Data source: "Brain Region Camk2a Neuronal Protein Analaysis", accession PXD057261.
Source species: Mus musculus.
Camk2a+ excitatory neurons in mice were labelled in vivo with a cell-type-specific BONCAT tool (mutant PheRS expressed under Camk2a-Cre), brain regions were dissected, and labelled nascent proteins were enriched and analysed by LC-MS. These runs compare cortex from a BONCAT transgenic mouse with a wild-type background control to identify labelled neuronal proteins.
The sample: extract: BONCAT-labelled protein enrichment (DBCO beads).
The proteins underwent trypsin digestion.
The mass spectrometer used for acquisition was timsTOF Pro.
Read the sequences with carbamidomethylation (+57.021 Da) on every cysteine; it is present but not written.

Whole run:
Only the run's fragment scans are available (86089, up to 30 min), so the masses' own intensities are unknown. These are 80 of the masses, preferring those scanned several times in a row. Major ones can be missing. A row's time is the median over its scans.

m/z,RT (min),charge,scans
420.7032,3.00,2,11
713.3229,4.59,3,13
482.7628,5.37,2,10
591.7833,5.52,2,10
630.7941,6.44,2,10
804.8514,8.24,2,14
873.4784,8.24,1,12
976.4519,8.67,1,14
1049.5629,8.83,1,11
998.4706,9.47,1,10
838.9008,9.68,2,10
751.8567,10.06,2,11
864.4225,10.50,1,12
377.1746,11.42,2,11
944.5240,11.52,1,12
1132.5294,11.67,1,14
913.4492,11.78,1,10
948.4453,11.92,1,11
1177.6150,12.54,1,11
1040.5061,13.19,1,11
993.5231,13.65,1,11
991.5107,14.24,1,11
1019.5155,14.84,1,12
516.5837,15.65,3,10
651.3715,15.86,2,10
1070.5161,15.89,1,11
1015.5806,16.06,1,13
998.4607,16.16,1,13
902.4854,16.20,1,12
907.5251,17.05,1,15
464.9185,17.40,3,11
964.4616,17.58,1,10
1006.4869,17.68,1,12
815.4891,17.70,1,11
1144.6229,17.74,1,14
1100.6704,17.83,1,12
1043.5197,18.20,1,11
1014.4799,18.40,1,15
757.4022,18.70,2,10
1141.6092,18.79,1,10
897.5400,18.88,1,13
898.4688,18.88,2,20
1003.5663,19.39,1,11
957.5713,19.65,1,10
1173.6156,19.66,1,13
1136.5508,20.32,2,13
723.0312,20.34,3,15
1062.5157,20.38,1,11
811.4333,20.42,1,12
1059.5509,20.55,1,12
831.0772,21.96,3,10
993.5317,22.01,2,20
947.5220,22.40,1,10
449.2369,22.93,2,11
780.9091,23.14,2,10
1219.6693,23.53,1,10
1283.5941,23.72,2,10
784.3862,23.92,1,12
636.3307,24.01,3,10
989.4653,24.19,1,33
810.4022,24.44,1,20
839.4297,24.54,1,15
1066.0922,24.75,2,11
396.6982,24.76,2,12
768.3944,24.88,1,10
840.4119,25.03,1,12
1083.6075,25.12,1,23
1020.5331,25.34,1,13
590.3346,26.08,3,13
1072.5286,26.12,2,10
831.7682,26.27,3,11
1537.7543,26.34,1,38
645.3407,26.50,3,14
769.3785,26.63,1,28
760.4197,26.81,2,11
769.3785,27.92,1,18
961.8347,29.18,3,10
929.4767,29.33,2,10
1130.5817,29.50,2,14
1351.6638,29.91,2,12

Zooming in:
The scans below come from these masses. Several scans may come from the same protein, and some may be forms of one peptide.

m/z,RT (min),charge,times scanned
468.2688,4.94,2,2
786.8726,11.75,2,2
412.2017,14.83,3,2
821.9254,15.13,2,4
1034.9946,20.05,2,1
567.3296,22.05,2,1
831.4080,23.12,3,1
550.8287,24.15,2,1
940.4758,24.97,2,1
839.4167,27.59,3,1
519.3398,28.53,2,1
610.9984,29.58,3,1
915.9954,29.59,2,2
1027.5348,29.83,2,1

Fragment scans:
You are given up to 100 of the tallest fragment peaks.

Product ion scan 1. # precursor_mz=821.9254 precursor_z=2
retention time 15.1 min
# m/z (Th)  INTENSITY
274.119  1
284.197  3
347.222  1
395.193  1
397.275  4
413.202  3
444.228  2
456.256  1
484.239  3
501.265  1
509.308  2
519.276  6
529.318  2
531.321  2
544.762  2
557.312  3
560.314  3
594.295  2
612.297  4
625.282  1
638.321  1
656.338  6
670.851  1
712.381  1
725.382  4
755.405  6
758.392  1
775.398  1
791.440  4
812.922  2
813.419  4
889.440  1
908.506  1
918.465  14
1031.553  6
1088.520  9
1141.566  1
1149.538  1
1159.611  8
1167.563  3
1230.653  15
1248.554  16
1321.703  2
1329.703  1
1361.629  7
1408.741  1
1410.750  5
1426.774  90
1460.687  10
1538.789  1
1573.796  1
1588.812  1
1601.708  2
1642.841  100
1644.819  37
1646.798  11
Peak labels: 395.193 -> b4-H2O, 413.202 -> b4, 484.239 -> b5, 501.265 -> y5-H2O, 509.308 -> internal PVAQI, 519.276 -> y5, 594.295 -> b6-H2O, 612.297 -> b6, 638.321 -> y6-H2O, 656.338 -> y6, 725.382 -> b7, 755.405 -> y7, 812.922 -> parent-H2O(2+), 813.419 -> parent-NH3(2+), 918.465 -> y8, 1031.553 -> y9, 1159.611 -> y10, 1230.653 -> y11, 1329.703 -> y12, 1408.741 -> y13-H2O, 1426.774 -> y13, 1538.789 -> y14-NH3, 1642.841 -> parent
Top candidate: SEPVAQIYVHGDSLK, almost certain
Source protein: Long-chain-fatty-acid--CoA ligase 6 (Acsl6, Q91WC3)

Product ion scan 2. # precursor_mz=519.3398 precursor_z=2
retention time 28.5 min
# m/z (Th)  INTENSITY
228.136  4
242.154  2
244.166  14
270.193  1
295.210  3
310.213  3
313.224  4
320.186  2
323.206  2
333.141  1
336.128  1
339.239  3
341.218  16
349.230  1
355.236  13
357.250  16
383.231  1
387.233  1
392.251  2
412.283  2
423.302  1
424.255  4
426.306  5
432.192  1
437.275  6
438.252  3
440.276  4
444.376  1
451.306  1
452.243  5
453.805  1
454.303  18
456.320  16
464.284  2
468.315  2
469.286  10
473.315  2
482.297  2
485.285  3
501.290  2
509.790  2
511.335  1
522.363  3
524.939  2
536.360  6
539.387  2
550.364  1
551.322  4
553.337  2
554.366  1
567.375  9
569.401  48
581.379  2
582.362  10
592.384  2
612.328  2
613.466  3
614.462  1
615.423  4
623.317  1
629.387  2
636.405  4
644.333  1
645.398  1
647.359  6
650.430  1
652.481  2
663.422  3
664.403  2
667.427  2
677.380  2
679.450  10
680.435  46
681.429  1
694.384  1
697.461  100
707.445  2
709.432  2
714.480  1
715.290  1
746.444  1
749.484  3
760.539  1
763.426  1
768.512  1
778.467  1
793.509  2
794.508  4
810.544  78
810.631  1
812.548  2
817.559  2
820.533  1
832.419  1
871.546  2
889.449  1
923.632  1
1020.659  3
Peak labels: 228.136 -> b3, 244.166 -> y2, 310.213 -> internal VLP, 313.224 -> a4, 323.206 -> b4-H2O, 339.239 -> y3-H2O, 341.218 -> b4, 349.230 -> y6(2+), 355.236 -> internal LLQ, 357.250 -> y3, 453.805 -> y8-NH3(2+), 454.303 -> internal LQLV, 456.320 -> y4, 468.315 -> internal LLQL, 554.366 -> a6, 569.401 -> y5, 582.362 -> b6, 663.422 -> b7-H2O, 664.403 -> b7-NH3, 680.435 -> y6-NH3, 681.429 -> b7, 697.461 -> y6, 793.509 -> y7-NH3, 794.508 -> b8, 810.544 -> y7, 923.632 -> y8
Top candidate: GGLLQLVLPK, almost certain
Source protein: Ubiquitin carboxyl-terminal hydrolase 19 (Usp19, Q3UJD6)

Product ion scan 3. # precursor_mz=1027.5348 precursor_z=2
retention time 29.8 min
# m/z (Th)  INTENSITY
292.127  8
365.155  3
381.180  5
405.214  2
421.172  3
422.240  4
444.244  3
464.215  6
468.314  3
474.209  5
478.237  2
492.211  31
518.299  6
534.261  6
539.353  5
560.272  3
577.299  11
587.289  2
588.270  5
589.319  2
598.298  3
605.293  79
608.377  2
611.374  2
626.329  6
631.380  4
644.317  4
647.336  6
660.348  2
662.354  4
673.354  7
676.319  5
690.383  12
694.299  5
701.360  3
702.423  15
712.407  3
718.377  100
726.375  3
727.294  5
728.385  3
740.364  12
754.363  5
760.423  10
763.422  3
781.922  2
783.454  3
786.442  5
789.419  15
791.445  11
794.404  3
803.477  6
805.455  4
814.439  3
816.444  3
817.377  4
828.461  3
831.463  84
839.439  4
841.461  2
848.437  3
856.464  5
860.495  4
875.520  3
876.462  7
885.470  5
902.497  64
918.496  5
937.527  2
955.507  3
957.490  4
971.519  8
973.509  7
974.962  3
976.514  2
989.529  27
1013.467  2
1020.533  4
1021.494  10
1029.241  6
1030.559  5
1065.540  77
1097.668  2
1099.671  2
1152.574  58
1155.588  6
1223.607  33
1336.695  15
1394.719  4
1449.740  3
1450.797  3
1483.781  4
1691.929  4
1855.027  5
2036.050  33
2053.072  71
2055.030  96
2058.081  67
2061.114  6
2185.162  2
Peak labels: 292.127 -> internal YQ, 405.214 -> y4-NH3, 421.172 -> internal EYQ, 422.240 -> y4, 464.215 -> a4, 492.211 -> b4, 518.299 -> internal YQIL, 577.299 -> a5, 587.289 -> b5-H2O, 588.270 -> b5-NH3, 605.293 -> b5, 626.329 -> y6, 690.383 -> a6, 701.360 -> b6-NH3, 718.377 -> b6, 740.364 -> y7, 781.922 -> y15(2+), 814.439 -> b7-NH3, 831.463 -> b7, 839.439 -> y8, 885.470 -> b8-NH3, 902.497 -> b8, 918.496 -> y17-H2O(2+), 971.519 -> b9-H2O, 989.529 -> b9, 1065.540 -> y10, 1152.574 -> y11, 1223.607 -> y12, 1336.695 -> y13
Top candidate: AEYQILLASPEVNGFFGAK, almost certain
Source protein: CDP-diacylglycerol--glycerol-3-phosphate 3-phosphatidyltransferase, mitochondrial (Pgs1, Q8BHF7)

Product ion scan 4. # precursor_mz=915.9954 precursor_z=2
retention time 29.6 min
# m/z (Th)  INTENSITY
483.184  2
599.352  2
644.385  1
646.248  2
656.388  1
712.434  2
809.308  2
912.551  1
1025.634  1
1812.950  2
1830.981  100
Peak labels: 644.385 -> y5, 1830.981 -> parent
Top candidate: LVILMEPFEDALRER, about even
Source protein: Long-chain-fatty-acid--CoA ligase 6 (Acsl6, Q91WC3), if the peptide is right

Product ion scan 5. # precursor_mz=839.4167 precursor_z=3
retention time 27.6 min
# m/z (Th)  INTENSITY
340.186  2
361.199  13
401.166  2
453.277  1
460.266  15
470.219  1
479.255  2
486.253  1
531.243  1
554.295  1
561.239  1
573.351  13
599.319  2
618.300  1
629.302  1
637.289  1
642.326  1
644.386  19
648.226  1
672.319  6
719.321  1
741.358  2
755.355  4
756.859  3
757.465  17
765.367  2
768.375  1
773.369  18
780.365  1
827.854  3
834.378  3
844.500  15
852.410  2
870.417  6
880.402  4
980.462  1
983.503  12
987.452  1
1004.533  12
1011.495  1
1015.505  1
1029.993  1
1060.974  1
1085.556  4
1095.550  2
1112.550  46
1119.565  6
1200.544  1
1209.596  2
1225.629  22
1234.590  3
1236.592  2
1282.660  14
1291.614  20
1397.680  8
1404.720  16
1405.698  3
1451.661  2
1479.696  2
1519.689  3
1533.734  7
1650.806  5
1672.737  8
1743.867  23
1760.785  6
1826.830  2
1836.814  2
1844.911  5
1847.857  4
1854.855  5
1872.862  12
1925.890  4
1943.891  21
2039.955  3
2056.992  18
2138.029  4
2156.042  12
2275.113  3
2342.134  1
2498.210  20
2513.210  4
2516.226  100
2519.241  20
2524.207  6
Peak labels: 340.186 -> internal PLE, 361.199 -> y2, 401.166 -> internal LGDD, 460.266 -> y3, 486.253 -> b4, 573.351 -> y4, 644.386 -> y5, 672.319 -> b6, 755.355 -> b7-H2O, 756.859 -> b14(2+), 757.465 -> y6, 773.369 -> b7, 827.854 -> b15-H2O(2+), 844.500 -> y7, 852.410 -> b8-H2O, 870.417 -> b8, 880.402 -> b16(2+), 983.503 -> b9, 1004.533 -> y8, 1112.550 -> b10, 1119.565 -> y9, 1225.629 -> b11, 1234.590 -> y10, 1282.660 -> b12, 1291.614 -> y11, 1397.680 -> b13, 1533.734 -> y13, 1672.737 -> b15, 1743.867 -> y15, 1844.911 -> y16, 1854.855 -> b17-H2O, 1872.862 -> b17, 1925.890 -> b18-H2O, 1943.891 -> b18, 2039.955 -> b19-NH3, 2056.992 -> b19, 2138.029 -> b20-H2O, 2156.042 -> b20, 2342.134 -> b21, 2516.226 -> parent
Top candidate: LEDKGETPLELGDDCSLALVWR, almost certain
Source protein: Ubiquitin carboxyl-terminal hydrolase 19 (Usp19, Q3UJD6)

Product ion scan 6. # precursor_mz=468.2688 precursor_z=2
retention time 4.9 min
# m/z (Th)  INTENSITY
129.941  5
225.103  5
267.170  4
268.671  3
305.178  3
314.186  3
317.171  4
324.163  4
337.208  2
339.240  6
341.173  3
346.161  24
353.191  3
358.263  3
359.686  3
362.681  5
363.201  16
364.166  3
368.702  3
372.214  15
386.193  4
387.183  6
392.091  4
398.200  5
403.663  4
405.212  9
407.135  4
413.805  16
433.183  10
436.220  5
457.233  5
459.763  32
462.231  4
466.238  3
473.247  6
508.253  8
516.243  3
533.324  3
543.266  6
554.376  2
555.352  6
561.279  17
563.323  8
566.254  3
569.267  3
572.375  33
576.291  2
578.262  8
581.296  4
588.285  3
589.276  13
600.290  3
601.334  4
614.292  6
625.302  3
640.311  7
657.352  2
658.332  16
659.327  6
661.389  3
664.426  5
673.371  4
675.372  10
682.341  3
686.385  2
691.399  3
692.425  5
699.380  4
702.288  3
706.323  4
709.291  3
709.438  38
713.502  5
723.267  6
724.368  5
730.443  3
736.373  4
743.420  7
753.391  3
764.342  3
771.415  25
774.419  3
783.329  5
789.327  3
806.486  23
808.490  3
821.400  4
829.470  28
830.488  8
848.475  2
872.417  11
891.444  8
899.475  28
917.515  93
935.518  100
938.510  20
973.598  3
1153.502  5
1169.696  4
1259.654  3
Peak labels: 339.240 -> y3-H2O, 353.191 -> internal HSK, 364.166 -> b3, 433.183 -> b4-H2O, 459.763 -> parent-NH3(2+), 554.376 -> y5-H2O, 555.352 -> y5-NH3, 561.279 -> b5-H2O, 572.375 -> y5, 658.332 -> b6-H2O, 659.327 -> b6-NH3, 709.438 -> y6, 771.415 -> b7-H2O, 806.486 -> y7
Top candidate: EPHSKPIK, highly likely
Source protein: Ubiquitin carboxyl-terminal hydrolase 19 (Usp19, Q3UJD6)

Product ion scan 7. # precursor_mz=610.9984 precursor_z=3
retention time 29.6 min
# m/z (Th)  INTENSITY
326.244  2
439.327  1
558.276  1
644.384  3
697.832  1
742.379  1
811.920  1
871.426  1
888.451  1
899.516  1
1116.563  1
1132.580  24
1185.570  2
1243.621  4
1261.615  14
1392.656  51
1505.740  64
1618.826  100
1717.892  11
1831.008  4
Peak labels: 326.244 -> b3, 439.327 -> b4, 558.276 -> y9-NH3(2+), 644.384 -> y5, 742.379 -> y6-NH3, 871.426 -> y7-NH3, 888.451 -> y7, 1132.580 -> y9, 1261.615 -> y10, 1392.656 -> y11, 1505.740 -> y12, 1618.826 -> y13, 1717.892 -> y14
Top candidate: LVILMEPFEDALRER, almost certain
Source protein: Long-chain-fatty-acid--CoA ligase 6 (Acsl6, Q91WC3)

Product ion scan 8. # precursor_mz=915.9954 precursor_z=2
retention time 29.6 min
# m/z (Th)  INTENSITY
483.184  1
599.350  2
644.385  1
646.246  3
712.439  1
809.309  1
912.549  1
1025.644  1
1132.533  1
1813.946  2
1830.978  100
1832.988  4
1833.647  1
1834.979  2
Peak labels: 644.385 -> y5, 1830.978 -> parent
Top candidate: LVILMEPFEDALRER, about even
Source protein: Long-chain-fatty-acid--CoA ligase 6 (Acsl6, Q91WC3), if the peptide is right

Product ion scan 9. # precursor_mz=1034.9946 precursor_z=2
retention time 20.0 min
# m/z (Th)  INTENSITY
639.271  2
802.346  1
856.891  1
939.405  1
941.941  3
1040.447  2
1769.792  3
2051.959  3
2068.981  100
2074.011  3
Peak labels: 639.271 -> y5, 802.346 -> y6, 856.891 -> y14(2+), 939.405 -> y7, 941.941 -> y16(2+), 1040.447 -> y8, 1769.792 -> y15, 2068.981 -> parent
Top candidate: SVIGGCTQLLTHYYDDAR, highly likely
Source protein: Long-chain-fatty-acid--CoA ligase 6 (Acsl6, Q91WC3)

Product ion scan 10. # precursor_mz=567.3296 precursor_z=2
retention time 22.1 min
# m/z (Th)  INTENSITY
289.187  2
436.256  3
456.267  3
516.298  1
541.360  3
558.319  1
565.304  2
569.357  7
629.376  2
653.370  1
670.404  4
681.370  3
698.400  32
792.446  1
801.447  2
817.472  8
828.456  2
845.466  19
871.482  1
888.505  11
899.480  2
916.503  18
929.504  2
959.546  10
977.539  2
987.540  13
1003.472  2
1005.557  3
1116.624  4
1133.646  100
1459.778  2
Peak labels: 289.187 -> y3, 436.256 -> y4, 456.267 -> b3, 541.360 -> a4, 558.319 -> parent-H2O(2+), 565.304 -> y5, 569.357 -> b4, 670.404 -> a5, 681.370 -> b5-NH3, 698.400 -> b5, 817.472 -> a6, 845.466 -> b6, 888.505 -> a7, 899.480 -> b7-NH3, 916.503 -> b7, 959.546 -> y8-H2O, 977.539 -> y8, 987.540 -> b8, 1133.646 -> parent
Top candidate: RWLLEFAAK, almost certain
Source protein: Long-chain-fatty-acid--CoA ligase 6 (Acsl6, Q91WC3)

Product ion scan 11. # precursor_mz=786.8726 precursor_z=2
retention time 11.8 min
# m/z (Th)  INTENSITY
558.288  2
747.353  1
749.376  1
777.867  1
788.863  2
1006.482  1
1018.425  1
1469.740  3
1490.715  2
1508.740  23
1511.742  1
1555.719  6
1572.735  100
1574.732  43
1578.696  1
Peak labels: 749.376 -> b7, 777.867 -> parent-H2O(2+), 1006.482 -> b9, 1572.735 -> parent
Top candidate: KGIEGTYQELCM(ox)K, about even
Source protein: Long-chain-fatty-acid--CoA ligase 6 (Acsl6, Q91WC3), if the peptide is right

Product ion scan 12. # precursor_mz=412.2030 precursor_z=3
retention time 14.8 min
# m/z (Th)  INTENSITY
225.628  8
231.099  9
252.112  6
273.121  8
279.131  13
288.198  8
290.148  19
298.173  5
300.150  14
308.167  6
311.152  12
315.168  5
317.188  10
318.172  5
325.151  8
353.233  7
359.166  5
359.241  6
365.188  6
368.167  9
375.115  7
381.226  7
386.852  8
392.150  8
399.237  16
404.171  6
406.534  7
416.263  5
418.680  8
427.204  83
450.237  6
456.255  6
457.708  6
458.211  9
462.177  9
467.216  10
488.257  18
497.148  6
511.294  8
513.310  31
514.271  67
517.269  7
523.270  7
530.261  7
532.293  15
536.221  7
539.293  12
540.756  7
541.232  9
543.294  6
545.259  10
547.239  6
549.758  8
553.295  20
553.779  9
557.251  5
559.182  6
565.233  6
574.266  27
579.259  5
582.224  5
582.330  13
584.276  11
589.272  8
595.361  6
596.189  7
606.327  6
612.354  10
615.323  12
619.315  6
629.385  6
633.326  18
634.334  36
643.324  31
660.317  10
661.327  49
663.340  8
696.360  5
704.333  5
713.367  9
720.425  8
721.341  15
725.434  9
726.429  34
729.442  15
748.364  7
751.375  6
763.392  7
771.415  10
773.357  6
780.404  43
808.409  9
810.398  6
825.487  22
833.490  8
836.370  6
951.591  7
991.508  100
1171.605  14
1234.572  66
Peak labels: 273.121 -> y2-NH3, 279.131 -> y4-NH3(2+), 290.148 -> y2, 381.226 -> b3-H2O, 399.237 -> b3, 406.534 -> parent-NH3(3+), 418.680 -> y6(2+), 427.204 -> y3, 514.271 -> b4, 557.251 -> y4-NH3, 574.266 -> y4, 643.324 -> b5-H2O, 661.327 -> b5, 721.341 -> y5, 780.404 -> a6, 808.409 -> b6, 836.370 -> y6
Top candidate: ELRDFFHDR, almost certain
Source protein: Ubiquitin carboxyl-terminal hydrolase 19 (Usp19, Q3UJD6)

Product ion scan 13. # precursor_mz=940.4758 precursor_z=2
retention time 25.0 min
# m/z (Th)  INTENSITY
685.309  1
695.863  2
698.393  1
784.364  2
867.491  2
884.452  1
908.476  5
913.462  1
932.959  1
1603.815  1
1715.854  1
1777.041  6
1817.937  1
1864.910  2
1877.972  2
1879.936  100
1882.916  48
Peak labels: 695.863 -> y13(2+), 698.393 -> y6, 884.452 -> y8, 908.476 -> parent-CH4SO(2+), 1715.854 -> b17-H2O, 1879.936 -> parent
Top candidate: GAM(ox)LTHGNVVADFSGFLK, about even
Source protein: Long-chain-fatty-acid--CoA ligase 6 (Acsl6, Q91WC3), if the peptide is right

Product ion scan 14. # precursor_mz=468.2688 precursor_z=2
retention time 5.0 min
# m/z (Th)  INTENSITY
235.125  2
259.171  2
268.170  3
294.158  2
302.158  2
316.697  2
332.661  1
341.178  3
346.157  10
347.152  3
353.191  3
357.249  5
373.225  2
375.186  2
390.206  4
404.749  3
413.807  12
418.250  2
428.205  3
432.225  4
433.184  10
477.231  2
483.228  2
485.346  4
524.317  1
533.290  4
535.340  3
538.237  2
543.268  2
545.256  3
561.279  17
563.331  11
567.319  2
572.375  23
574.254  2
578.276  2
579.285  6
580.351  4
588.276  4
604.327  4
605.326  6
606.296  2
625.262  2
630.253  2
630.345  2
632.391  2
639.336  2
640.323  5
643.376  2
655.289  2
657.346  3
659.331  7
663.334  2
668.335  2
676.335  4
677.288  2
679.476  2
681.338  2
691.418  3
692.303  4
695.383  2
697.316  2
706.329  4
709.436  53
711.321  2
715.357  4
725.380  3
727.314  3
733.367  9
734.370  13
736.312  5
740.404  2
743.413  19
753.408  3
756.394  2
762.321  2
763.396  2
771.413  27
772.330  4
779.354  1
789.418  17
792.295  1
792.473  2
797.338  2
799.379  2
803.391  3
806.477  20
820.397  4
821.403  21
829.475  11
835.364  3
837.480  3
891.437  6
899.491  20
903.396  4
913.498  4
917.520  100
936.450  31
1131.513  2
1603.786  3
The same precursor as scan 6 and at about the same time. The peaks in common include that scan's y5, y6 and y7.
Peak labels: 346.157 -> b3-H2O, 353.191 -> internal HSK, 357.249 -> y3, 433.184 -> b4-H2O, 485.346 -> y4, 561.279 -> b5-H2O, 572.375 -> y5, 579.285 -> b5, 676.335 -> b6, 691.418 -> y6-H2O, 709.436 -> y6, 771.413 -> b7-H2O, 789.418 -> b7, 806.477 -> y7
Top candidate: EPHSKPIK, almost certain
Source protein: Ubiquitin carboxyl-terminal hydrolase 19 (Usp19, Q3UJD6)

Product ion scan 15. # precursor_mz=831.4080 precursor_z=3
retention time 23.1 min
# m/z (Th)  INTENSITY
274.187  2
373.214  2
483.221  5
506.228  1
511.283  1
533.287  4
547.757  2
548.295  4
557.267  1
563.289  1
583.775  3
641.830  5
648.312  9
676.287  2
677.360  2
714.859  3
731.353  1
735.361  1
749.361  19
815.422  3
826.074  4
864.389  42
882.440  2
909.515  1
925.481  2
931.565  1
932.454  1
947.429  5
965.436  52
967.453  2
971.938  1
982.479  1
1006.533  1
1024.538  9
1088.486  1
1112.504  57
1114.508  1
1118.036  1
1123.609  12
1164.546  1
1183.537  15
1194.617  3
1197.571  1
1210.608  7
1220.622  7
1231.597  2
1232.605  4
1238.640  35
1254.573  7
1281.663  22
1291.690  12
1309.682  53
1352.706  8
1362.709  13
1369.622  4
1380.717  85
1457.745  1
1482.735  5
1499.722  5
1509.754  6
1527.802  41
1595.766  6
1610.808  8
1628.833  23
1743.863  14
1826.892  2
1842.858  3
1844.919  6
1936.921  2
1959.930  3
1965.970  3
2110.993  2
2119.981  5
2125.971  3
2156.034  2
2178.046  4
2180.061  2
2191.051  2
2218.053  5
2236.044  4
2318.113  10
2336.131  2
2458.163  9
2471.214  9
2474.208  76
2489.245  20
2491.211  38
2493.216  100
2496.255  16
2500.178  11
Peak labels: 274.187 -> y2, 483.221 -> y8(2+), 511.283 -> b6, 533.287 -> y4, 547.757 -> y9-H2O(2+), 648.312 -> y5, 731.353 -> y6-H2O, 749.361 -> y6, 864.389 -> y7, 909.515 -> b9, 947.429 -> y8-H2O, 965.436 -> y8, 971.938 -> b19-NH3(2+), 982.479 -> y17-H2O(2+), 1006.533 -> b10-H2O, 1024.538 -> b10, 1112.504 -> y9, 1118.036 -> y20(2+), 1123.609 -> b11, 1183.537 -> y10, 1220.622 -> b12-H2O, 1238.640 -> b12, 1254.573 -> y11, 1309.682 -> b13, 1362.709 -> b14-H2O, 1369.622 -> y12, 1380.717 -> b14, 1509.754 -> b15-H2O, 1527.802 -> b15, 1610.808 -> b16-H2O, 1628.833 -> b16, 1743.863 -> b17, 1826.892 -> b18-H2O, 1844.919 -> b18, 1959.930 -> b19, 2119.981 -> b20, 2178.046 -> y19, 2218.053 -> y20-NH3, 2318.113 -> b22, 2336.131 -> y21
Top candidate: VGTGPVRLEDVDAAFTDTDCVVR, almost certain
Source protein: Ubiquitin carboxyl-terminal hydrolase 19 (Usp19, Q3UJD6)

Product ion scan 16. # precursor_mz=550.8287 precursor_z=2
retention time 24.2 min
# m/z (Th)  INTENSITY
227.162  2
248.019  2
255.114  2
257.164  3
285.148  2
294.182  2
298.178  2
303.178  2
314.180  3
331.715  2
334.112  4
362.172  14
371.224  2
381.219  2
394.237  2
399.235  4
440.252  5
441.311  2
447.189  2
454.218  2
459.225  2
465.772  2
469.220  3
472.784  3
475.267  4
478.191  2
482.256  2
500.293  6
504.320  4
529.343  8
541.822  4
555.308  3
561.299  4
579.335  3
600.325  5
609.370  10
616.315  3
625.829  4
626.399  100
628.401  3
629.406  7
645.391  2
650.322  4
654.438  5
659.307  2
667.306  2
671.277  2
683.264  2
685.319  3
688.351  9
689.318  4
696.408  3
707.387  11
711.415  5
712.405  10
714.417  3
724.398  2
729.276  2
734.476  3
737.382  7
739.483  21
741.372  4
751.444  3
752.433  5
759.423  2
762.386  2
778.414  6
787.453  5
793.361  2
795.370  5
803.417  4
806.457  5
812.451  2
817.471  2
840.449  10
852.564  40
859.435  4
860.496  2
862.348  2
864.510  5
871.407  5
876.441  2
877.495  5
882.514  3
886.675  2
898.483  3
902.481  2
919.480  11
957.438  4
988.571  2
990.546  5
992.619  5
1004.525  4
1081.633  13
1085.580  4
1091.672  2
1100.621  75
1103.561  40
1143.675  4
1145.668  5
Peak labels: 298.178 -> b3-CH4SO, 303.178 -> y2, 362.172 -> b3, 399.235 -> y3-NH3, 475.267 -> b4, 529.343 -> y4, 541.822 -> parent-H2O(2+), 609.370 -> y5-NH3, 626.399 -> y5, 739.483 -> y6, 852.564 -> y7
Top candidate: TM(ox)LLPLLQR, almost certain
Source protein: CDP-diacylglycerol--glycerol-3-phosphate 3-phosphatidyltransferase, mitochondrial (Pgs1, Q8BHF7)

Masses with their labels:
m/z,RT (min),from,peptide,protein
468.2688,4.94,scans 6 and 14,EPHSKPIK,Usp19
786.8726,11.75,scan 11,KGIEGTYQELCM(ox)K (uncertain),"Acsl6, if the peptide is right"
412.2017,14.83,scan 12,ELRDFFHDR,Usp19
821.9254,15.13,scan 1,SEPVAQIYVHGDSLK,Acsl6
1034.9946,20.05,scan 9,SVIGGCTQLLTHYYDDAR,Acsl6
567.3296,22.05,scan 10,RWLLEFAAK,Acsl6
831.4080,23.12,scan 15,VGTGPVRLEDVDAAFTDTDCVVR,Usp19
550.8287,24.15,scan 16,TM(ox)LLPLLQR,Pgs1
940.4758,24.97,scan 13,GAM(ox)LTHGNVVADFSGFLK (uncertain),"Acsl6, if the peptide is right"
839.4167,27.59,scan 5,LEDKGETPLELGDDCSLALVWR,Usp19
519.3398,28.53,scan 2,GGLLQLVLPK,Usp19
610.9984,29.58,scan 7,LVILMEPFEDALRER,Acsl6
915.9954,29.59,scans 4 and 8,LVILMEPFEDALRER (uncertain),"Acsl6, if the peptide is right"
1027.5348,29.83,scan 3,AEYQILLASPEVNGFFGAK,Pgs1

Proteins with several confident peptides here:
- Scans 1, 7, 9 and 10: 4 peptides of Long-chain-fatty-acid--CoA ligase 6 (Acsl6, Q91WC3). These scans cover residues 73-90, 223-237, 387-395 and 580-594 of its 697 residues. Scans 4, 8, 11 and 13 may belong here too.
- Scans 2, 5, 6, 12, 14 and 15: 5 peptides of Ubiquitin carboxyl-terminal hydrolase 19 (Usp19, Q3UJD6). These scans cover residues 71-93, 120-129, 562-570, 733-740 and 1045-1066 of its 1360 residues.
- Scans 3 and 16: 2 peptides of CDP-diacylglycerol--glycerol-3-phosphate 3-phosphatidyltransferase, mitochondrial (Pgs1, Q8BHF7). These scans cover residues 174-182 and 401-419 of its 553 residues.